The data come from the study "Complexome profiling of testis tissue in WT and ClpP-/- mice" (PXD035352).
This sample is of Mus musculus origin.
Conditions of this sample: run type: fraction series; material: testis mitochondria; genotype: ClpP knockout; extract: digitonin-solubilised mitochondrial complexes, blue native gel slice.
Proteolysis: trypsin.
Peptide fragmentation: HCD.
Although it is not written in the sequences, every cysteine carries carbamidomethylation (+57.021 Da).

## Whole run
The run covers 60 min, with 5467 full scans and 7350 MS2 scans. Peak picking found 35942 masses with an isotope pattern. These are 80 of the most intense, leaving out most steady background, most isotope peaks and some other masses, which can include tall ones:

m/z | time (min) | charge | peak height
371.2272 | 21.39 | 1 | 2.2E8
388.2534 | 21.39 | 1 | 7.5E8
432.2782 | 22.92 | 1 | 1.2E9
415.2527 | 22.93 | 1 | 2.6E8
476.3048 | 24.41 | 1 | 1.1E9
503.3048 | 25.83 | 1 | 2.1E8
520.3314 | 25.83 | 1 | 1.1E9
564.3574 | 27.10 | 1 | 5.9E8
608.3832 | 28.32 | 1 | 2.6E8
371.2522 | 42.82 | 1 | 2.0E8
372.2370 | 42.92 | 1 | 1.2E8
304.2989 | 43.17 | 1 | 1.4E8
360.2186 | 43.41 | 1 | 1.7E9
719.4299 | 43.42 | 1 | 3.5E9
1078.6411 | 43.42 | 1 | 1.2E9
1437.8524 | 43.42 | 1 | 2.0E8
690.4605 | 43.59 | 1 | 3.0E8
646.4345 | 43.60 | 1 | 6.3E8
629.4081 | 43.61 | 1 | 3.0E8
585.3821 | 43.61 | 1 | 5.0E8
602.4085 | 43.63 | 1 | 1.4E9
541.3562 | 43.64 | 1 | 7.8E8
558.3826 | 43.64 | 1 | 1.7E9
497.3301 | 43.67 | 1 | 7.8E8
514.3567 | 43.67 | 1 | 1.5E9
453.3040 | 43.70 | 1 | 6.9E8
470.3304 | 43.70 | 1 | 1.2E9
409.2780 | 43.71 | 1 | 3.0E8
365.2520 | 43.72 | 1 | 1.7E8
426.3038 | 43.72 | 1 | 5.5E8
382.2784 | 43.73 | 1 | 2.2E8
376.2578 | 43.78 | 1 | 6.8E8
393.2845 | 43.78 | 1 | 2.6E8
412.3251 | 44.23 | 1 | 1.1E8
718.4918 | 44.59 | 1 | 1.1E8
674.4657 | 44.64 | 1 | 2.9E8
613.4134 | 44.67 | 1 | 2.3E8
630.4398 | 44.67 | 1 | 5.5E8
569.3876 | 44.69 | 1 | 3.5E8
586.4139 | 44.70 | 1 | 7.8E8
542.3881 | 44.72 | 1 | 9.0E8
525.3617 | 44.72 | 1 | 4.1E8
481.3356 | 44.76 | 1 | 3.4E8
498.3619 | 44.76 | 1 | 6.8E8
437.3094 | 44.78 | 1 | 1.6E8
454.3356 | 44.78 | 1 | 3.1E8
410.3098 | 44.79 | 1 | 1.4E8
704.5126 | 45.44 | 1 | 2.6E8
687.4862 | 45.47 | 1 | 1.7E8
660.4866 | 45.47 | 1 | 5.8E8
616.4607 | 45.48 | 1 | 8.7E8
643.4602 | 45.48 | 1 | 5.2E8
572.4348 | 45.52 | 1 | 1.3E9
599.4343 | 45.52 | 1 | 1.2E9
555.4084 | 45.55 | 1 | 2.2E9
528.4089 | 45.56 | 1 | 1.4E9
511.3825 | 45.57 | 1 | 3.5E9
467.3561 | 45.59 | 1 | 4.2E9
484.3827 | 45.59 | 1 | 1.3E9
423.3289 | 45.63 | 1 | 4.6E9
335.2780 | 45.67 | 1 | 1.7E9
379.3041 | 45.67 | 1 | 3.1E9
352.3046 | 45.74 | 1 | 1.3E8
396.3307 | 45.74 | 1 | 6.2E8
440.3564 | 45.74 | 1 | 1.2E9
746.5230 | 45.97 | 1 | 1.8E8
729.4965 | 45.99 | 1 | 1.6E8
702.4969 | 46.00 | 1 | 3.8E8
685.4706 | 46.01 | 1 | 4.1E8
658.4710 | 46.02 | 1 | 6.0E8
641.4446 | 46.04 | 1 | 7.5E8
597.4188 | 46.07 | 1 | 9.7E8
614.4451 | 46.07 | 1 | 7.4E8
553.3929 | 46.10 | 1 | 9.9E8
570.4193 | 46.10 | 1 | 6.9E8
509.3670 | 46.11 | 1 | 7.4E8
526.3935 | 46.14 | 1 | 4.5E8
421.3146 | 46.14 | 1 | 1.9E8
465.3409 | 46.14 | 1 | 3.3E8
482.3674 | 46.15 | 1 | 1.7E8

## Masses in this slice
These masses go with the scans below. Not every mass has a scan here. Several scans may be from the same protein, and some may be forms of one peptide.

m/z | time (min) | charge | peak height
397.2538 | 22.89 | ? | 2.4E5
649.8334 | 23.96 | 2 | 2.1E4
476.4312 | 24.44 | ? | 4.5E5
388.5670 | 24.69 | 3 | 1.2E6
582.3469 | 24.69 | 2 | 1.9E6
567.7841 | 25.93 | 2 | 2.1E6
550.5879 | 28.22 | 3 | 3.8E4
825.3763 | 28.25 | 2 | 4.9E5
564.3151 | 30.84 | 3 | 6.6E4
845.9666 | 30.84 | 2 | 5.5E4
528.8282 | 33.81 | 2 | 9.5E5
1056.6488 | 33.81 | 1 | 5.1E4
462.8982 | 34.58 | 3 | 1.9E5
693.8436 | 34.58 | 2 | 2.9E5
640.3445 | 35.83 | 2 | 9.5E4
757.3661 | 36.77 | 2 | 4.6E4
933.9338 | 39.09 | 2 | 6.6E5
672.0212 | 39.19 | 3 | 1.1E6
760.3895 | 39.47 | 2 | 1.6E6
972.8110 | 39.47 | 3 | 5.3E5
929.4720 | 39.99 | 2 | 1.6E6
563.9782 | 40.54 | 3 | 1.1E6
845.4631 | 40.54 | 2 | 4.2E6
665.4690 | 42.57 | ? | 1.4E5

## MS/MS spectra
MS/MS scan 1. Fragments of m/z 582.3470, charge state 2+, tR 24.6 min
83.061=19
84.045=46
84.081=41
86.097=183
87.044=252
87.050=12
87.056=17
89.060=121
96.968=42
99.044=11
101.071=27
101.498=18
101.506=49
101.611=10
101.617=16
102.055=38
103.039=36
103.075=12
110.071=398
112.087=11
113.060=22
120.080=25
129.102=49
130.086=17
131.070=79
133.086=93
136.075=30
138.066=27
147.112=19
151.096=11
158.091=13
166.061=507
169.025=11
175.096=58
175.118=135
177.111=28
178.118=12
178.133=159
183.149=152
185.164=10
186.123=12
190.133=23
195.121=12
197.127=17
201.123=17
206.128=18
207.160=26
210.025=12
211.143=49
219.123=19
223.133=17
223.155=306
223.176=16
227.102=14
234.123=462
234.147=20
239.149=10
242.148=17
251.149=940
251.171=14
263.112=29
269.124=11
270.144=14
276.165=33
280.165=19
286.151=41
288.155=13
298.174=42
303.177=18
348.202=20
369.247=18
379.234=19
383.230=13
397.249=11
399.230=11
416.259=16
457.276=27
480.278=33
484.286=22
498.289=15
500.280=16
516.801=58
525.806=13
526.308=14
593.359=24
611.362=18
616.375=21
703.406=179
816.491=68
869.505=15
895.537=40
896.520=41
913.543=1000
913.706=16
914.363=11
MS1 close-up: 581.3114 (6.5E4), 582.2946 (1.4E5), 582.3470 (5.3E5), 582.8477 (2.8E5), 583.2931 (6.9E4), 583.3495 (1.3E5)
What each peak is: 175.118 -> y1, 303.177 -> y2, 416.259 -> y3, 616.375 -> y5, 703.406 -> y6, 816.491 -> y7, 913.543 -> y8, 457.276 -> y8++, 525.806 -> y9++, 251.149 -> b2, 348.202 -> b3, 158.091 -> y1-NH3, 286.151 -> y2-NH3, 399.230 -> y3-NH3, 500.280 -> y4-NH3, 895.537 -> y8-H2O, 896.520 -> y8-NH3, 516.801 -> y9-H2O++, 223.155 -> a2, 183.149 -> int(PI-CO), 201.123 -> int(IS), 211.143 -> int(PI), 242.148 -> int(LQ), 270.144 -> int(SVT-H2O), 280.165 -> int(PIS-H2O), 288.155 -> int(SVT), 298.174 -> int(PIS), 498.289 -> int(PISVT), 84.045 -> Imm-Q-NH3, 86.097 -> Imm-L/I, 101.071 -> Imm-Q, 110.071 -> Imm-H, 112.087 -> Imm-R-NH3, 526.308 -> y9++ M+1
Assignment: LHPISVTLQR
Confidence: 99%
Alternative assignments: nothing close

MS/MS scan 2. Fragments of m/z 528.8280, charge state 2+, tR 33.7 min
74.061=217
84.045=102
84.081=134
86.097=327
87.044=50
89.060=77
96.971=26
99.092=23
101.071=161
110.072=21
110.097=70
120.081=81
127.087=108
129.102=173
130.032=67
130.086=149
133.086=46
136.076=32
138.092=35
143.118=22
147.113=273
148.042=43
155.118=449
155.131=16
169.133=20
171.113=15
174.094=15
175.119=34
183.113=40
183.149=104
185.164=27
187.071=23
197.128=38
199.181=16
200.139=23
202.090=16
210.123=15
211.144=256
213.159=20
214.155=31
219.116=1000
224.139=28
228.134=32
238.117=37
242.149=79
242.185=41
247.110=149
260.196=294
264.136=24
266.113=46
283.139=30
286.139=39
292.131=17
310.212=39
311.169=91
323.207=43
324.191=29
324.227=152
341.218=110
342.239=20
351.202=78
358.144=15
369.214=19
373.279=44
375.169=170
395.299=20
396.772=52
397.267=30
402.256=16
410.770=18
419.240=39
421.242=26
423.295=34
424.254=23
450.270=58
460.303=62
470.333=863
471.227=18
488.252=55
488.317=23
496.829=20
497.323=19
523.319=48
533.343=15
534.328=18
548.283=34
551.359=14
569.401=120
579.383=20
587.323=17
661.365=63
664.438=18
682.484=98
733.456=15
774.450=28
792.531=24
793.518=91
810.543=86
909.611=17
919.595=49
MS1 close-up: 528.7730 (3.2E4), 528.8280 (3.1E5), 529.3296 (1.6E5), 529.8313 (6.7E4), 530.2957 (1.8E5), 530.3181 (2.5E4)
What each peak is: 147.113 -> y1, 260.196 -> y2, 373.279 -> y3, 470.333 -> y4, 569.401 -> y5, 682.484 -> y6, 810.543 -> y7, 909.611 -> y8, 247.110 -> b2, 375.169 -> b3, 488.252 -> b4, 587.323 -> b5, 129.102 -> y1-H2O, 130.086 -> y1-NH3, 242.185 -> y2-H2O, 793.518 -> y7-NH3, 183.113 -> b2-CH4SO, 311.169 -> b3-CH4SO, 358.144 -> b3-NH3, 424.254 -> b4-CH4SO, 471.227 -> b4-NH3, 523.319 -> b5-CH4SO, 733.456 -> b7-CH4SO, 219.116 -> a2, 496.829 -> parent-CH4SO++, 169.133 -> int(VP-CO), 183.149 -> int(PL-CO), 185.164 -> int(LV-CO), 197.128 -> int(VP), 200.139 -> int(VQ-CO), 211.144 -> int(PL), 213.159 -> int(LV), 214.155 -> int(QL-CO), 228.134 -> int(VQ), 242.149 -> int(QL), 310.212 -> int(LVP), 324.227 -> int(PLL), 341.218 -> int(VQL), 423.295 -> int(LVPL), 84.045 -> Imm-Q-NH3, 84.081 -> Imm-K-NH3, 86.097 -> Imm-L/I, 101.071 -> Imm-Q
Assignment: M(+15.99)VQLVPLLK
Confidence: 99%
Alternative assignments: nothing close

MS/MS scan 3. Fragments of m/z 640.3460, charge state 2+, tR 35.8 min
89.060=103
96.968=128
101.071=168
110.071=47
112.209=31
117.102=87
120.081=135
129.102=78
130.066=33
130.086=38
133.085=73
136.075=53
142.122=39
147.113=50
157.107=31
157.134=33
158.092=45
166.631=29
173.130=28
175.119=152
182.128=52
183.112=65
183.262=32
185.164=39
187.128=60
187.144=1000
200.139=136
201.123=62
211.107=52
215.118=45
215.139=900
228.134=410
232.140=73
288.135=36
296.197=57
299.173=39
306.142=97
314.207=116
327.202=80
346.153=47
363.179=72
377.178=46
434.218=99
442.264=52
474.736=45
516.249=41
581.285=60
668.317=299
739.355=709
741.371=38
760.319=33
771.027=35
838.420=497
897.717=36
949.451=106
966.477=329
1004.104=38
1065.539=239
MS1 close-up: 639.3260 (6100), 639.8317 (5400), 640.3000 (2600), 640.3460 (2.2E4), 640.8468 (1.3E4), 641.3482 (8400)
What each peak is: 175.119 -> y1, 232.140 -> y2, 363.179 -> y3, 434.218 -> y4, 581.285 -> y5, 668.317 -> y6, 739.355 -> y7, 838.420 -> y8, 966.477 -> y9, 1065.539 -> y10, 215.139 -> b2, 314.207 -> b3, 442.264 -> b4, 157.107 -> y1-H2O, 158.092 -> y1-NH3, 346.153 -> y3-NH3, 949.451 -> y9-NH3, 474.736 -> y9-H2O++, 296.197 -> b3-H2O, 187.144 -> a2, 200.139 -> int(VQ-CO), 228.134 -> int(VQ), 288.135 -> int(ASF-H2O), 299.173 -> int(QVA), 306.142 -> int(ASF), 327.202 -> int(VQV), 377.178 -> int(ASFA), 101.071 -> Imm-Q, 120.081 -> Imm-F
Assignment: TLVQVASFAMGR
Confidence: 99%
Alternative assignments: nothing close

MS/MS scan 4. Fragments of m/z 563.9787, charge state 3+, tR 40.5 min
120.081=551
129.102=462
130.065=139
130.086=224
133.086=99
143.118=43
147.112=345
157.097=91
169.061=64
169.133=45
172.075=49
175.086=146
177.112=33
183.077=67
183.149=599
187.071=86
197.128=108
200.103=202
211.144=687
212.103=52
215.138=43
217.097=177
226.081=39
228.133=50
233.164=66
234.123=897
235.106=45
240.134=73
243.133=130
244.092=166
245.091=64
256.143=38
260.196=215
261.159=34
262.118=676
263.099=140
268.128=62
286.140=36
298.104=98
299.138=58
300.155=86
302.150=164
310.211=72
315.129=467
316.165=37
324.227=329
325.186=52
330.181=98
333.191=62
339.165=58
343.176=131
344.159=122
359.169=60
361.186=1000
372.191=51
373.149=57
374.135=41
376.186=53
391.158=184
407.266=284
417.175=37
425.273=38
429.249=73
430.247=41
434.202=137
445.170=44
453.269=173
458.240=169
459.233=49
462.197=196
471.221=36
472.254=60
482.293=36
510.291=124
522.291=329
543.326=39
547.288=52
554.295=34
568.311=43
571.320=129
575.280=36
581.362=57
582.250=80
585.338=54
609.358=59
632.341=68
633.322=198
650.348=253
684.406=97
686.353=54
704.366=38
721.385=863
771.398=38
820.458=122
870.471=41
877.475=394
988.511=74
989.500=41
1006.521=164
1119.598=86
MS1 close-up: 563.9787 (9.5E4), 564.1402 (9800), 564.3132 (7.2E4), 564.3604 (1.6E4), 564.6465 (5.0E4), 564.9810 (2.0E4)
What each peak is: 147.112 -> y1, 260.196 -> y2, 407.266 -> y3, 522.291 -> y4, 650.348 -> y5, 721.385 -> y6, 820.458 -> y7, 877.475 -> y8, 1006.521 -> y9, 1119.598 -> y10, 262.118 -> b2, 361.186 -> b3, 458.240 -> b4, 571.320 -> b5, 684.406 -> b6, 870.471 -> b8, 129.102 -> y1-H2O, 130.086 -> y1-NH3, 632.341 -> y5-H2O, 633.322 -> y5-NH3, 704.366 -> y6-NH3, 988.511 -> y9-H2O, 989.500 -> y9-NH3, 245.091 -> b2-NH3, 343.176 -> b3-H2O, 344.159 -> b3-NH3, 554.295 -> b5-NH3, 234.123 -> a2, 333.191 -> a3, 430.247 -> a4, 543.326 -> a5, 157.097 -> int(GV), 169.061 -> int(EG-H2O), 169.133 -> int(VP-CO), 183.149 -> int(PL-CO), 187.071 -> int(EG), 197.128 -> int(VP), 200.103 -> int(AQ), 211.144 -> int(PL), 215.138 -> int(LE-CO), 228.133 -> int(GVA), 233.164 -> int(FI-CO), 243.133 -> int(LE), 244.092 -> int(QD), 261.159 -> int(FI), 268.128 -> int(EGV-H2O), 286.140 -> int(EGV), 300.155 -> int(LEG), 310.211 -> int(VPL), 315.129 -> int(AQD), 324.227 -> int(PLL), 376.186 -> int(DFI), 391.158 -> int(QDF), 453.269 -> int(PLLE), 462.197 -> int(AQDF), 510.291 -> int(PLLEG), 609.358 -> int(PLLEGV), 120.081 -> Imm-F
Assignment: NFVPLLEGVAQDFIK
Confidence: 99%
Alternative assignments: nothing close

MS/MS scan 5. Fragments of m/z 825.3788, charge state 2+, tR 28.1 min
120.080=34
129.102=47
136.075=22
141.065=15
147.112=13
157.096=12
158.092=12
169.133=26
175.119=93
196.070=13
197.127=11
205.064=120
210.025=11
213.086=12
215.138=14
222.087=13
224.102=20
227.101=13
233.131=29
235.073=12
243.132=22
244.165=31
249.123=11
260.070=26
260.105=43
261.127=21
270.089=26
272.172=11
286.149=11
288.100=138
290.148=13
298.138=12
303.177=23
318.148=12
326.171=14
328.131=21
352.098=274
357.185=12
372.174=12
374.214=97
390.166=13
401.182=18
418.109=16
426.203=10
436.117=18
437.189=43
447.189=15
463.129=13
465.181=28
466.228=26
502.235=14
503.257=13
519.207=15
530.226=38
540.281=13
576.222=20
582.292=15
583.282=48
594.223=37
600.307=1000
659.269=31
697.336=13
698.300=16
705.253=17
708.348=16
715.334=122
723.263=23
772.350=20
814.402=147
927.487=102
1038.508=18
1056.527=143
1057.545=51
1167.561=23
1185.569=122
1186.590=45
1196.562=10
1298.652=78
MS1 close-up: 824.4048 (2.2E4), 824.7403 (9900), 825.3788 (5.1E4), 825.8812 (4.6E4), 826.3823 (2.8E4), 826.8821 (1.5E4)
What each peak is: 175.119 -> y1, 303.177 -> y2, 374.214 -> y3, 503.257 -> y4, 600.307 -> y5, 715.334 -> y6, 814.402 -> y7, 927.487 -> y8, 1056.527 -> y9, 1185.569 -> y10, 1298.652 -> y11, 205.064 -> b2, 352.098 -> b3, 465.181 -> b4, 594.223 -> b5, 723.263 -> b6, 158.092 -> y1-NH3, 286.149 -> y2-NH3, 357.185 -> y3-NH3, 582.292 -> y5-H2O, 583.282 -> y5-NH3, 1038.508 -> y9-H2O, 1167.561 -> y10-H2O, 141.065 -> b2-CH4SO, 288.100 -> b3-CH4SO, 401.182 -> b4-CH4SO, 530.226 -> b5-CH4SO, 659.269 -> b6-CH4SO, 705.253 -> b6-H2O, 772.350 -> b7-CH4SO, 437.189 -> a4, 213.086 -> int(DP), 215.138 -> int(LE-CO), 227.101 -> int(PE), 233.131 -> int(M(+15.99)L-CO), 243.132 -> int(LE), 261.127 -> int(M(+15.99)L), 298.138 -> int(PEA), 318.148 -> int(GM(+15.99)L), 372.174 -> int(LEE), 390.166 -> int(M(+15.99)LE), 447.189 -> int(GM(+15.99)LE), 519.207 -> int(M(+15.99)LEE)
Assignment: M(+15.99)GM(+15.99)LEEIVDPEAQR
Confidence: 99%
Alternative assignments: nothing close

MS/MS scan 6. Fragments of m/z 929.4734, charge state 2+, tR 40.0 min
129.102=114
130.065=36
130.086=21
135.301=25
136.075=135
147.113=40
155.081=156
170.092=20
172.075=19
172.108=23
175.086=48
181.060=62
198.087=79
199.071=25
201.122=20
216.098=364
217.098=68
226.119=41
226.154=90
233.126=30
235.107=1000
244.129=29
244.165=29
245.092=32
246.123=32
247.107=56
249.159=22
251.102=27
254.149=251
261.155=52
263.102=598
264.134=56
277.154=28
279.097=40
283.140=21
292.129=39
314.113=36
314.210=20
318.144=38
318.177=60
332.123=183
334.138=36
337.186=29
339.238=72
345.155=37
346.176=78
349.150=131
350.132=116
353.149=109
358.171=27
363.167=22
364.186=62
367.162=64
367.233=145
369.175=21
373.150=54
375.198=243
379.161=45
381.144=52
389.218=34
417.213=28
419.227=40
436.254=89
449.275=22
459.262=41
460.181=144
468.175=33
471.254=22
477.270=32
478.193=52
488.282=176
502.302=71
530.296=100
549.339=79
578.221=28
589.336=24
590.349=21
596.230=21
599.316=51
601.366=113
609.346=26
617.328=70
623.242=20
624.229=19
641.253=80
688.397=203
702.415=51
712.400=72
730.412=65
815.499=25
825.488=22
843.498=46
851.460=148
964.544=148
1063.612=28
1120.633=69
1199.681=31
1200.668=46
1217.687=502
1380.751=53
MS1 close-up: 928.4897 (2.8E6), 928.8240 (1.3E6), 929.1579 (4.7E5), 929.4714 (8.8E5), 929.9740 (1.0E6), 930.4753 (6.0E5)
What each peak is: 147.113 -> y1, 261.155 -> y2, 318.177 -> y3, 375.198 -> y4, 488.282 -> y5, 601.366 -> y6, 688.397 -> y7, 851.460 -> y8, 964.544 -> y9, 1063.612 -> y10, 1120.633 -> y11, 1217.687 -> y12, 609.346 -> y12++, 1380.751 -> y13, 263.102 -> b2, 350.132 -> b3, 478.193 -> b4, 641.253 -> b5, 129.102 -> y1-H2O, 130.086 -> y1-NH3, 244.129 -> y2-NH3, 358.171 -> y4-NH3, 471.254 -> y5-NH3, 1199.681 -> y12-H2O, 1200.668 -> y12-NH3, 245.092 -> b2-H2O, 332.123 -> b3-H2O, 460.181 -> b4-H2O, 623.242 -> b5-H2O, 624.229 -> b5-NH3, 235.107 -> a2, 155.081 -> int(PG), 198.087 -> int(SQ-H2O), 201.122 -> int(SL), 216.098 -> int(SQ), 249.159 -> int(LY-CO), 251.102 -> int(YS), 254.149 -> int(PGV), 264.134 -> int(QY-CO), 277.154 -> int(LY), 292.129 -> int(QY), 318.144 -> int(YPG), 345.155 -> int(FSQ-H2O), 346.176 -> int(LYS-H2O), 363.167 -> int(FSQ), 364.186 -> int(LYS), 367.233 -> int(PGVL), 379.161 -> int(SQY), 417.213 -> int(YPGV), 477.270 -> int(LYSL), 530.296 -> int(PGVLY), 617.328 -> int(PGVLYS), 136.075 -> Imm-Y
Assignment: DFSQYPGVLYSLLGGNK
Confidence: 99%
Alternative assignments: nothing close

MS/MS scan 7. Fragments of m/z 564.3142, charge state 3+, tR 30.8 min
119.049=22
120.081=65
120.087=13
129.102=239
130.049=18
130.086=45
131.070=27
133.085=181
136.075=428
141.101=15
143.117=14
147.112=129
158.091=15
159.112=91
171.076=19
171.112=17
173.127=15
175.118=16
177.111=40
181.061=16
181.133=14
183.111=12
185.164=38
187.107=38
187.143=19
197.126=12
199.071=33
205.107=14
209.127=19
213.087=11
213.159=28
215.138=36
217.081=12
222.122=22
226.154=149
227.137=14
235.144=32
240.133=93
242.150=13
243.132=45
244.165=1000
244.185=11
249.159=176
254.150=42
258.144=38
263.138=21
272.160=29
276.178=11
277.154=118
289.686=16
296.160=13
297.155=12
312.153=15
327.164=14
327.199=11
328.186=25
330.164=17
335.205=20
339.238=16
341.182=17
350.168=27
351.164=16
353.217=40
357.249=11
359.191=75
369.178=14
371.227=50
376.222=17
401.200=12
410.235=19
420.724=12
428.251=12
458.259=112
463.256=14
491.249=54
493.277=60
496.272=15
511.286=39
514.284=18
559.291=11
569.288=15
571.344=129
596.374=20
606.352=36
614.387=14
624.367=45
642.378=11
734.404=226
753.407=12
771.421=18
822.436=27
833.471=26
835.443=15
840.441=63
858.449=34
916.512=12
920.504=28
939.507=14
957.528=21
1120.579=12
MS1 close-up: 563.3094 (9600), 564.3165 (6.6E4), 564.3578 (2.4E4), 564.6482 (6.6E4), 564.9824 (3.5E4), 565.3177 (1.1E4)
What each peak is: 147.112 -> y1, 244.165 -> y2, 359.191 -> y3, 458.259 -> y4, 571.344 -> y5, 734.404 -> y6, 833.471 -> y7, 920.504 -> y8, 258.144 -> b2, 371.227 -> b3, 428.251 -> b4, 642.378 -> b6, 771.421 -> b7, 858.449 -> b8, 957.528 -> b9, 1120.579 -> b10, 129.102 -> y1-H2O, 130.086 -> y1-NH3, 226.154 -> y2-H2O, 227.137 -> y2-NH3, 341.182 -> y3-H2O, 240.133 -> b2-H2O, 353.217 -> b3-H2O, 177.111 -> b3-H2O++, 410.235 -> b4-H2O, 511.286 -> b5-H2O, 624.367 -> b6-H2O, 753.407 -> b7-H2O, 840.441 -> b8-H2O, 420.724 -> b8-H2O++, 939.507 -> b9-H2O, 614.387 -> a6, 143.117 -> int(LG-CO), 159.112 -> int(SV-CO), 171.112 -> int(LG), 185.164 -> int(IV-CO), 187.107 -> int(SV), 187.143 -> int(TL-CO), 197.126 -> int(TL-H2O), 199.071 -> int(ES-H2O), 213.087 -> int(DP), 213.159 -> int(IV), 215.138 -> int(TL), 217.081 -> int(ES), 235.144 -> int(VY-CO), 243.132 -> int(LE), 249.159 -> int(YI-CO), 254.150 -> int(LGT-H2O), 263.138 -> int(VY), 272.160 -> int(LGT), 277.154 -> int(YI), 312.153 -> int(VDP), 328.186 -> int(IVD), 330.164 -> int(LES), 350.168 -> int(SVY), 376.222 -> int(VYI), 401.200 -> int(GTLE), 463.256 -> int(SVYI), 491.249 -> int(YIVD), 136.075 -> Imm-Y
Assignment: EKLGTLESVYIVDPK
Confidence: 99%
Alternative assignments: nothing close

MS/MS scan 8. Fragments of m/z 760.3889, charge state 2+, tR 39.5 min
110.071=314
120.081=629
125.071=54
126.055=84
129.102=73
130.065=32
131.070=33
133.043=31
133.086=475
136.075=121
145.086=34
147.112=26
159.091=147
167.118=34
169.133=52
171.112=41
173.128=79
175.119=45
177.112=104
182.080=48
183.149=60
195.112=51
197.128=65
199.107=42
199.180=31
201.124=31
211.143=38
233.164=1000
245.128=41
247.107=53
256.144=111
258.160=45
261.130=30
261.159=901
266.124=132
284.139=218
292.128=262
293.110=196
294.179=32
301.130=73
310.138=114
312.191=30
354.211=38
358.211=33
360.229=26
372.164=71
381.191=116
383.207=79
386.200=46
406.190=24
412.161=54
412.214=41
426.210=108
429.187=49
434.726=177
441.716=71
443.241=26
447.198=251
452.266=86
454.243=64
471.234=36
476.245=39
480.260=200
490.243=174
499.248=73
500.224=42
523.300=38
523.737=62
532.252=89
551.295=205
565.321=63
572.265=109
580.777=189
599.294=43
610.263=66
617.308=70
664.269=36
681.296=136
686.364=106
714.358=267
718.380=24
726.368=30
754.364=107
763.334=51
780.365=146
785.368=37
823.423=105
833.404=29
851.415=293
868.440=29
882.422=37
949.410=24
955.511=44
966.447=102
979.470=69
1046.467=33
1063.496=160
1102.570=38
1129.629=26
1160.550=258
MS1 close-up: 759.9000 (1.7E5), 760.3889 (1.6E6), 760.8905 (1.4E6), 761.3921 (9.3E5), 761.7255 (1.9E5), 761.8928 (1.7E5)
What each peak is: 182.080 -> y1, 310.138 -> y2, 447.198 -> y3, 610.263 -> y4, 681.296 -> y5, 780.365 -> y6, 966.447 -> y7, 1063.496 -> y8, 532.252 -> y8++, 1160.550 -> y9, 580.777 -> y9++, 261.159 -> b2, 360.229 -> b3, 292.128 -> y2-H2O, 293.110 -> y2-NH3, 429.187 -> y3-H2O, 664.269 -> y5-NH3, 763.334 -> y6-NH3, 949.410 -> y7-NH3, 1046.467 -> y8-NH3, 523.737 -> y8-NH3++, 572.265 -> y9-NH3++, 233.164 -> a2, 167.118 -> int(PP-CO), 169.133 -> int(VP-CO), 171.112 -> int(VA), 195.112 -> int(PP), 197.128 -> int(VP), 256.144 -> int(PW-CO), 266.124 -> int(HQ), 284.139 -> int(PW), 294.179 -> int(VPP), 301.130 -> int(YH), 372.164 -> int(AYH), 381.191 -> int(PPW), 383.207 -> int(PWV), 454.243 -> int(PWVA), 471.234 -> int(VAYH), 480.260 -> int(VPPW), 500.224 -> int(AYHQ), 551.295 -> int(PPWVA), 617.308 -> int(PWVAY), 714.358 -> int(PPWVAY), 754.364 -> int(PWVAYH), 110.071 -> Imm-H, 120.081 -> Imm-F, 136.075 -> Imm-Y, 159.091 -> Imm-W
Assignment: FLVPPWVAYHQY
Confidence: 99%
Alternative assignments: nothing close

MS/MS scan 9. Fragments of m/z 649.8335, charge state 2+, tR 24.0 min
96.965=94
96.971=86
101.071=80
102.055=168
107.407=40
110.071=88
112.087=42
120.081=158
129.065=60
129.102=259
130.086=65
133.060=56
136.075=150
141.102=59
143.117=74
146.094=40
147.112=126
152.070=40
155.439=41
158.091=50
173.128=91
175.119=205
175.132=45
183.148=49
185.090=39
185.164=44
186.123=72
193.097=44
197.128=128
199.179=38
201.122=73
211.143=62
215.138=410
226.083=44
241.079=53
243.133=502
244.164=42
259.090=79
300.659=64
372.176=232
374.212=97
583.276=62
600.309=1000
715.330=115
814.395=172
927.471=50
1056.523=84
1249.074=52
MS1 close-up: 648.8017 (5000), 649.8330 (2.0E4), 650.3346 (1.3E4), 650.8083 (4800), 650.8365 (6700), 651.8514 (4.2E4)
Compared with scan 5, the neutral mass is about 351.09 Da lighter. Recurring here: scan 5's y1, y3, y5, y6, y7 and y9. Shifted by that mass: scan 5's b5 to 243.133 (b2 here), b6 to 372.176 (b3 here).
What each peak is: 175.119 -> y1, 374.212 -> y3, 600.309 -> y5, 300.659 -> y5++, 715.330 -> y6, 814.395 -> y7, 1056.523 -> y9, 243.133 -> b2, 372.176 -> b3, 158.091 -> y1-NH3, 583.276 -> y5-NH3, 215.138 -> a2, 241.079 -> int(EE-H2O), 259.090 -> int(EE), 101.071 -> Imm-Q, 102.055 -> Imm-E, 112.087 -> Imm-R-NH3
Assignment: LEEIVDPEAQR
Confidence: 99%
Alternative assignments: nothing close

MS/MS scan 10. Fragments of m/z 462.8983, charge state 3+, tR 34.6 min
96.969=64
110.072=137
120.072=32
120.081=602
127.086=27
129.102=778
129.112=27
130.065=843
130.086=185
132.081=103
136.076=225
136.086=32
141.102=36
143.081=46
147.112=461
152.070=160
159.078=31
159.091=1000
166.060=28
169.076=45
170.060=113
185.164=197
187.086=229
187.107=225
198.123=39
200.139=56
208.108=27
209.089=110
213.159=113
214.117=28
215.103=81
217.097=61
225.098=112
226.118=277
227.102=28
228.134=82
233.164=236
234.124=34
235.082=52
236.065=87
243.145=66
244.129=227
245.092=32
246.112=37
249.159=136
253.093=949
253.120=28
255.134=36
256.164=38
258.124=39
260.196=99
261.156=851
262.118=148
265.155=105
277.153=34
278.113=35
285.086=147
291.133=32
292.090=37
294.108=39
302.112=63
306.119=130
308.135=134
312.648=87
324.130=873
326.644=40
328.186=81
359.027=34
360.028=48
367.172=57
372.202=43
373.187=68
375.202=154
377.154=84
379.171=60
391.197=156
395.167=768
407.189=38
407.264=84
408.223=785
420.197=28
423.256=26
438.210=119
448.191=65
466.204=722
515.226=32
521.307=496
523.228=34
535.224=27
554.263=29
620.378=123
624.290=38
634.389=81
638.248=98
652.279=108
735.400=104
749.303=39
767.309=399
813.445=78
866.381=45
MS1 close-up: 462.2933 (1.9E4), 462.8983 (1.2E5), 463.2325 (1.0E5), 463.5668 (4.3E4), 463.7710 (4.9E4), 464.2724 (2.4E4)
What each peak is: 147.112 -> y1, 261.156 -> y2, 408.223 -> y3, 521.307 -> y4, 620.378 -> y5, 735.400 -> y6, 253.093 -> b2, 324.130 -> b3, 395.167 -> b4, 466.204 -> b5, 652.279 -> b6, 326.644 -> b6++, 767.309 -> b7, 866.381 -> b8, 129.102 -> y1-H2O, 130.086 -> y1-NH3, 243.145 -> y2-H2O, 244.129 -> y2-NH3, 391.197 -> y3-NH3, 235.082 -> b2-H2O, 306.119 -> b3-H2O, 377.154 -> b4-H2O, 448.191 -> b5-H2O, 749.303 -> b7-H2O, 225.098 -> a2, 367.172 -> a4, 438.210 -> a5, 624.290 -> a6, 143.081 -> int(AA), 185.164 -> int(VI-CO), 187.107 -> int(DV-CO), 213.159 -> int(VI), 214.117 -> int(AAA), 215.103 -> int(DV), 234.124 -> int(FN-CO), 258.124 -> int(AW), 262.118 -> int(FN), 302.112 -> int(WD), 328.186 -> int(DVI), 375.202 -> int(IFN), 110.072 -> Imm-H, 120.081 -> Imm-F, 159.091 -> Imm-W
Assignment: DHAAAWDVIFNK
Confidence: 99%
Alternative assignments: nothing close

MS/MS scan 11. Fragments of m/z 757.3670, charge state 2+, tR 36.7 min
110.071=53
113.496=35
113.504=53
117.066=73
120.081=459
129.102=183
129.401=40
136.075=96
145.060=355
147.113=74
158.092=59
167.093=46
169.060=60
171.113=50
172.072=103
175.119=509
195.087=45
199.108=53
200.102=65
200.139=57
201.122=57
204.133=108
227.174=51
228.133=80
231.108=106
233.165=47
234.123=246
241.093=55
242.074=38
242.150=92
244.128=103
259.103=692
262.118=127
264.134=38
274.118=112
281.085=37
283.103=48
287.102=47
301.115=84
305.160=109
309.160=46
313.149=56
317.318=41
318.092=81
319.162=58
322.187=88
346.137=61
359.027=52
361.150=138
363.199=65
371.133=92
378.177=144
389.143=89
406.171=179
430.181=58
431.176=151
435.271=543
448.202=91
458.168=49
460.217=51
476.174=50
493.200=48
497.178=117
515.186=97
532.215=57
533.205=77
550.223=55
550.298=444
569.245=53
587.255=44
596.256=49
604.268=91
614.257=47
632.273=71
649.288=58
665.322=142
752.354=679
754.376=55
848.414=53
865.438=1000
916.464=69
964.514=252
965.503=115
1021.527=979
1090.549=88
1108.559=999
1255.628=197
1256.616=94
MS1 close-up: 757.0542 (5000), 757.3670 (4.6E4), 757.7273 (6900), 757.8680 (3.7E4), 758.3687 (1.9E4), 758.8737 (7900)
What each peak is: 175.119 -> y1, 322.187 -> y2, 435.271 -> y3, 550.298 -> y4, 665.322 -> y5, 752.354 -> y6, 865.438 -> y7, 964.514 -> y8, 1021.527 -> y9, 1108.559 -> y10, 1255.628 -> y11, 145.060 -> b2, 259.103 -> b3, 406.171 -> b4, 493.200 -> b5, 550.223 -> b6, 649.288 -> b7, 158.092 -> y1-NH3, 305.160 -> y2-NH3, 848.414 -> y7-NH3, 1090.549 -> y10-H2O, 241.093 -> b3-H2O, 242.074 -> b3-NH3, 389.143 -> b4-NH3, 476.174 -> b5-NH3, 532.215 -> b6-H2O, 533.205 -> b6-NH3, 632.273 -> b7-NH3, 117.066 -> a2, 231.108 -> a3, 378.177 -> a4, 172.072 -> int(GN), 201.122 -> int(IS), 234.123 -> int(NF-CO), 244.128 -> int(SGV), 262.118 -> int(NF), 318.092 -> int(SDD), 431.176 -> int(ISDD), 120.081 -> Imm-F
Assignment: SGNFSGVISDDLFR
Confidence: 99%
Alternative assignments: nothing close

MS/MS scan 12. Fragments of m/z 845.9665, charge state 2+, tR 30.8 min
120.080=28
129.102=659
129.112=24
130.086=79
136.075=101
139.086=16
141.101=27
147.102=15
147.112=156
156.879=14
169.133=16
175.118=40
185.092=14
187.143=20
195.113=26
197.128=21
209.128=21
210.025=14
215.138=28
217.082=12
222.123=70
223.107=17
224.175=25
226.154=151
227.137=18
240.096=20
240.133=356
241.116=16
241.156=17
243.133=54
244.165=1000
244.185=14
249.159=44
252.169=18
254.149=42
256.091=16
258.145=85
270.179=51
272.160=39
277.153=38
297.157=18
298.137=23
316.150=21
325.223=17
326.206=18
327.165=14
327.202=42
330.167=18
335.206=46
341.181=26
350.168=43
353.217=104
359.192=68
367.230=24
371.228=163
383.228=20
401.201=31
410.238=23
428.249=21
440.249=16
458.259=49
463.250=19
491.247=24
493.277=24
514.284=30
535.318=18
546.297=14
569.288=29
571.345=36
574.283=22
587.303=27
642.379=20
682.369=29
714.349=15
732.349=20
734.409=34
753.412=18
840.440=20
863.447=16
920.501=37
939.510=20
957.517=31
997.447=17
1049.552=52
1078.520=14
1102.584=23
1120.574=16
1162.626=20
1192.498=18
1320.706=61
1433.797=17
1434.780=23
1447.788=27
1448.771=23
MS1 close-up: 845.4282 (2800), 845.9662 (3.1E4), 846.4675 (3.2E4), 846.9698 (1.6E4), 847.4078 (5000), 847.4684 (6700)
Same neutral mass as scan 7, in a different charge state and at about the same time. Recurring here: that scan's b10, y1, y2, y3, y4, y5, y6 and y8.
What each peak is: 147.112 -> y1, 244.165 -> y2, 359.192 -> y3, 458.259 -> y4, 571.345 -> y5, 734.409 -> y6, 920.501 -> y8, 1049.552 -> y9, 1162.626 -> y10, 1320.706 -> y12, 1433.797 -> y13, 258.145 -> b2, 371.228 -> b3, 428.249 -> b4, 642.379 -> b6, 957.517 -> b9, 1120.574 -> b10, 1447.788 -> b13, 129.102 -> y1-H2O, 130.086 -> y1-NH3, 226.154 -> y2-H2O, 227.137 -> y2-NH3, 341.181 -> y3-H2O, 440.249 -> y4-H2O, 240.133 -> b2-H2O, 241.116 -> b2-NH3, 353.217 -> b3-H2O, 410.238 -> b4-H2O, 753.412 -> b7-H2O, 840.440 -> b8-H2O, 939.510 -> b9-H2O, 1102.584 -> b10-H2O, 187.143 -> int(TL-CO), 197.128 -> int(TL-H2O), 215.138 -> int(TL), 217.082 -> int(ES), 243.133 -> int(LE), 249.159 -> int(YI-CO), 254.149 -> int(LGT-H2O), 272.160 -> int(LGT), 277.153 -> int(YI), 298.137 -> int(ESV-H2O), 316.150 -> int(ESV), 330.167 -> int(LES), 350.168 -> int(SVY), 401.201 -> int(GTLE), 463.250 -> int(SVYI), 491.247 -> int(YIVD), 136.075 -> Imm-Y
Assignment: EKLGTLESVYIVDPK
Confidence: 99%
Alternative assignments: nothing close

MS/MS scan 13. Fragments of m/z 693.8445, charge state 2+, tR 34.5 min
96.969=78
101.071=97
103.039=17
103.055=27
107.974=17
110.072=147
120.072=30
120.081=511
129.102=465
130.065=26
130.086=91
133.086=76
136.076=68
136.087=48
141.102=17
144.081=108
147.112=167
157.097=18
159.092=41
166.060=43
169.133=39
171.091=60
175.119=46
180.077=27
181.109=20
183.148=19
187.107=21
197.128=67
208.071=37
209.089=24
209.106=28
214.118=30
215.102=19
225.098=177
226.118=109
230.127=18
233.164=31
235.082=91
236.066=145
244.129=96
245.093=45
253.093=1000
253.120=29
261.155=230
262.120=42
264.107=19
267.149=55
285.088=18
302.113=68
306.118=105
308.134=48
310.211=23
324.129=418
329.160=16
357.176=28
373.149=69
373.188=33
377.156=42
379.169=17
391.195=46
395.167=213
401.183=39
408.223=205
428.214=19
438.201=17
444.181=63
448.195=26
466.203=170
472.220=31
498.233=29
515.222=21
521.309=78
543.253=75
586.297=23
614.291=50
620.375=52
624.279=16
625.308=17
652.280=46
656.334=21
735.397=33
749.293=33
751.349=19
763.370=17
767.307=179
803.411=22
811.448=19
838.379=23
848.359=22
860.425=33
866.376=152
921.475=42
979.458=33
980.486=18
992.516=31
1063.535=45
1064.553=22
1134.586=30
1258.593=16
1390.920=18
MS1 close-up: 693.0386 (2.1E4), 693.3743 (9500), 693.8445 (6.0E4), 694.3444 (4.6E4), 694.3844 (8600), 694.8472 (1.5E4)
Same neutral mass as scan 10, at another charge and at about the same time. The peaks in common include scan 10's b7, b8, y1, y2, y3, y4, y5 and y6.
What each peak is: 147.112 -> y1, 261.155 -> y2, 408.223 -> y3, 521.309 -> y4, 620.375 -> y5, 735.397 -> y6, 921.475 -> y7, 992.516 -> y8, 1134.586 -> y10, 253.093 -> b2, 324.129 -> b3, 395.167 -> b4, 466.203 -> b5, 652.280 -> b6, 767.307 -> b7, 866.376 -> b8, 979.458 -> b9, 129.102 -> y1-H2O, 130.086 -> y1-NH3, 244.129 -> y2-NH3, 391.195 -> y3-NH3, 235.082 -> b2-H2O, 306.118 -> b3-H2O, 377.156 -> b4-H2O, 448.195 -> b5-H2O, 749.293 -> b7-H2O, 848.359 -> b8-H2O, 225.098 -> a2, 838.379 -> a8, 187.107 -> int(DV-CO), 214.118 -> int(AAA), 215.102 -> int(DV), 262.120 -> int(FN), 302.113 -> int(WD), 329.160 -> int(AAW), 373.149 -> int(AWD), 401.183 -> int(WDV), 472.220 -> int(AWDV), 110.072 -> Imm-H, 120.081 -> Imm-F, 159.092 -> Imm-W
Assignment: DHAAAWDVIFNK
Confidence: 99%
Alternative assignments: nothing close

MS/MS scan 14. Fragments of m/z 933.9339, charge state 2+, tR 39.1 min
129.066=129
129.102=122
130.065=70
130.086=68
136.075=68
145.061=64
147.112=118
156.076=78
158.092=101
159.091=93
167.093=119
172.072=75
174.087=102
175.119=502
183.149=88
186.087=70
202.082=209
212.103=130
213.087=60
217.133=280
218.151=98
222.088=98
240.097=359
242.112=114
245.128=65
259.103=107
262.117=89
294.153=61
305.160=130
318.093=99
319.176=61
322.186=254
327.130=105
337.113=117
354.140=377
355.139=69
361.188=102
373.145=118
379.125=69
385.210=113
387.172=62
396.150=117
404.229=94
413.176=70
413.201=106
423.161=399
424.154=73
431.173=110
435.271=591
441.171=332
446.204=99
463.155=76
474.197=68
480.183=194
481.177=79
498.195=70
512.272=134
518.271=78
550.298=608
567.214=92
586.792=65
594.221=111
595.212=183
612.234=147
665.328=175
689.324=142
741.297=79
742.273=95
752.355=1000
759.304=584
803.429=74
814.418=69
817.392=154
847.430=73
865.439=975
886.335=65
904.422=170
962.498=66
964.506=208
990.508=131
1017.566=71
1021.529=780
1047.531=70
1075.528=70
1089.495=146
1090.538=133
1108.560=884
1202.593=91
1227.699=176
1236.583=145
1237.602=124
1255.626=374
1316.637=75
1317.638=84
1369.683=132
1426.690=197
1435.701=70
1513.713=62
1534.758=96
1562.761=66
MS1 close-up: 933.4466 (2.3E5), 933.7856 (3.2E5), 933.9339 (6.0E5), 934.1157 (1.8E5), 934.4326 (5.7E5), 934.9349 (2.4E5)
Compared with scan 11, this peptide measures about 353.13 Da heavier. Recurring here: that scan's y4, y5, y6, y7, y8, y9, y10 and y11. Moved by the same mass: that scan's b2 to 498.195 (b5 here), b3 to 612.234 (b6 here), b4 to 759.304 (b7 here).
What each peak is: 175.119 -> y1, 322.186 -> y2, 435.271 -> y3, 550.298 -> y4, 665.328 -> y5, 752.355 -> y6, 865.439 -> y7, 964.506 -> y8, 1021.529 -> y9, 1108.560 -> y10, 1255.626 -> y11, 1369.683 -> y12, 1426.690 -> y13, 1513.713 -> y14, 240.097 -> b2, 354.140 -> b3, 441.171 -> b4, 498.195 -> b5, 612.234 -> b6, 759.304 -> b7, 158.092 -> y1-NH3, 305.160 -> y2-NH3, 847.430 -> y7-H2O, 222.088 -> b2-H2O, 337.113 -> b3-NH3, 423.161 -> b4-H2O, 480.183 -> b5-H2O, 594.221 -> b6-H2O, 595.212 -> b6-NH3, 741.297 -> b7-H2O, 742.273 -> b7-NH3, 886.335 -> b9-NH3, 212.103 -> a2, 413.176 -> a4, 145.061 -> int(SG), 172.072 -> int(GN), 174.087 -> int(NS-CO), 202.082 -> int(NS), 259.103 -> int(NSG), 262.117 -> int(NF), 318.093 -> int(SDD), 373.145 -> int(NSGN), 431.173 -> int(ISDD)
Assignment: (-17.03)-QQNSGNFSGVISDDLFR
Confidence: 99%
Alternative assignments: nothing close

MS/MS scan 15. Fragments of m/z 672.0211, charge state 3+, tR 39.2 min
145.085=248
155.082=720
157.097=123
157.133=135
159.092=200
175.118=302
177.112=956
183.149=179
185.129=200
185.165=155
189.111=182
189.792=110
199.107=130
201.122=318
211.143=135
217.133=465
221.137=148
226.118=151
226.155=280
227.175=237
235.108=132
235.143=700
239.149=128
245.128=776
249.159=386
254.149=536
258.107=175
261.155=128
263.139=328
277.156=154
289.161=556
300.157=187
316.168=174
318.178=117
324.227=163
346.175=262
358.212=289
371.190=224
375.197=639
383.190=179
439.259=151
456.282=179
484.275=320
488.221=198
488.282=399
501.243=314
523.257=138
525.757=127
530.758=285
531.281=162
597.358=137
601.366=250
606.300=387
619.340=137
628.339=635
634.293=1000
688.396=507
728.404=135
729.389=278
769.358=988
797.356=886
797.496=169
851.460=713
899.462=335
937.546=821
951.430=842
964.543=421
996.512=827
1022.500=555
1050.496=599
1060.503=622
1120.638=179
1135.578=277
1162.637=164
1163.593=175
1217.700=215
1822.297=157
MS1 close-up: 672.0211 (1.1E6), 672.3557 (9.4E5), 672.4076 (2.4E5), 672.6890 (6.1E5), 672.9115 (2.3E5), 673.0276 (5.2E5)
Compared with scan 6, this peptide measures about 156.11 Da heavier. Shared peaks include that scan's y4, y5, y6, y7, y8, y9, y11 and y12. Moved by the same mass: scan 6's b4 to 634.293 (b5 here), b5 to 797.356 (b6 here).
What each peak is: 261.155 -> y2, 318.178 -> y3, 375.197 -> y4, 488.282 -> y5, 601.366 -> y6, 688.396 -> y7, 851.460 -> y8, 964.543 -> y9, 1120.638 -> y11, 1217.700 -> y12, 634.293 -> b5, 797.356 -> b6, 951.430 -> b8, 1050.496 -> b9, 525.757 -> b9++, 1163.593 -> b10, 488.221 -> b4-H2O, 606.300 -> a5, 769.358 -> a6, 1022.500 -> a9, 254.149 -> int(PGV)
Assignment: RDFSQYPGVLYSLLGGNK
Confidence: 99%
Alternative assignments: nothing close

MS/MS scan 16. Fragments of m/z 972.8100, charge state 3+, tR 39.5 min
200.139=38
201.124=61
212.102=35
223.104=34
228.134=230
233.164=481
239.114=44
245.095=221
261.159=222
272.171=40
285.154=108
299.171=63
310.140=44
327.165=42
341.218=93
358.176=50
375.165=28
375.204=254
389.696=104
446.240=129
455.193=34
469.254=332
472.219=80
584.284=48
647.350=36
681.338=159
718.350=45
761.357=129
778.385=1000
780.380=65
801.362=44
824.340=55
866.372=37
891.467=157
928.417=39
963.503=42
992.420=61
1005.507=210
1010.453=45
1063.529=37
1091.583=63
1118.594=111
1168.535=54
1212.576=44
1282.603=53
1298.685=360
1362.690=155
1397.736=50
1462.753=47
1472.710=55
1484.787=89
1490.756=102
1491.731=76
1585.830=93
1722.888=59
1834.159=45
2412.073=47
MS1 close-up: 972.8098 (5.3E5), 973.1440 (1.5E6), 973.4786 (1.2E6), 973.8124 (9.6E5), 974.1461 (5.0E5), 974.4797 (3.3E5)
What each peak is: 469.254 -> y3, 584.284 -> y4, 681.338 -> y5, 778.385 -> y6, 389.696 -> y6++, 891.467 -> y7, 1005.507 -> y8, 1118.594 -> y9, 1362.690 -> y11, 261.159 -> b2, 375.204 -> b3, 446.240 -> b4, 761.357 -> y6-NH3, 1298.685 -> y11-CH4SO, 1484.787 -> y13-CH4SO, 1585.830 -> y14-CH4SO, 1722.888 -> y15-CH4SO, 358.176 -> b3-NH3, 233.164 -> a2, 200.139 -> int(IN-CO), 228.134 -> int(IN), 239.114 -> int(HT), 245.095 -> int(PM(+15.99)), 285.154 -> int(NAV), 299.171 -> int(INA), 310.140 -> int(PPD), 341.218 -> int(LNL), 375.165 -> int(M(+15.99)LN), 472.219 -> int(PM(+15.99)LN)
Assignment: FINAVYQM(+15.99)FHTSVPM(+15.99)LNLPPDFFR
Confidence: 90%
Alternative assignments: nothing close

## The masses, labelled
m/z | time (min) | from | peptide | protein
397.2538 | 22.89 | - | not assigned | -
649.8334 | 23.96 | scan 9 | LEEIVDPEAQR | Cyp11a1
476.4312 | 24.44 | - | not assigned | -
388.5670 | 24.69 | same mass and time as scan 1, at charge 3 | LHPISVTLQR | Cyp11a1
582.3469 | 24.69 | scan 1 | LHPISVTLQR | Cyp11a1
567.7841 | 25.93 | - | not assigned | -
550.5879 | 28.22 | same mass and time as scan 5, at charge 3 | M(+15.99)GM(+15.99)LEEIVDPEAQR | Cyp11a1
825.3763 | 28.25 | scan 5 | M(+15.99)GM(+15.99)LEEIVDPEAQR | Cyp11a1
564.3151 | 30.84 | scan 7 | EKLGTLESVYIVDPK | Cyp11a1
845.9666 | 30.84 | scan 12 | EKLGTLESVYIVDPK | Cyp11a1
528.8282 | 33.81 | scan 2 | M(+15.99)VQLVPLLK | Cyp11a1
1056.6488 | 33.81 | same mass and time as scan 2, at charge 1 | M(+15.99)VQLVPLLK | Cyp11a1
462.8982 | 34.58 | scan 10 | DHAAAWDVIFNK | Cyp11a1
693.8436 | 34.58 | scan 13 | DHAAAWDVIFNK | Cyp11a1
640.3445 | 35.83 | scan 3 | TLVQVASFAMGR | Cyp11a1
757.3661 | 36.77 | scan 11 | SGNFSGVISDDLFR | Cyp11a1
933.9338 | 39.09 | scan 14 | (-17.03)-QQNSGNFSGVISDDLFR | Cyp11a1
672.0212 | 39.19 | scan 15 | RDFSQYPGVLYSLLGGNK | Cyp11a1
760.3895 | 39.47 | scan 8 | FLVPPWVAYHQY | Cyp11a1
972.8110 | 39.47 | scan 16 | FINAVYQM(+15.99)FHTSVPM(+15.99)LNLPPDFFR | Cyp11a1
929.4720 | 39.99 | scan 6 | DFSQYPGVLYSLLGGNK | Cyp11a1
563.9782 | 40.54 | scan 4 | NFVPLLEGVAQDFIK | Cyp11a1
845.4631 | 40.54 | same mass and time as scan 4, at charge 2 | NFVPLLEGVAQDFIK | Cyp11a1
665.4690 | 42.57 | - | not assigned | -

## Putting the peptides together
- Scans 1, 2, 3, 4, 5, 6, 7, 8, 9, 10, 11, 12, 13, 14, 15 and 16: 14 peptides of Cholesterol side-chain cleavage enzyme, mitochondrial (Cyp11a1, Q9QZ82). These scans cover residues 88-102, 118-129, 163-177, 185-201, 216-253, 262-273, 289-306, 366-374, 383-392 and 409-420 of its 526 residues.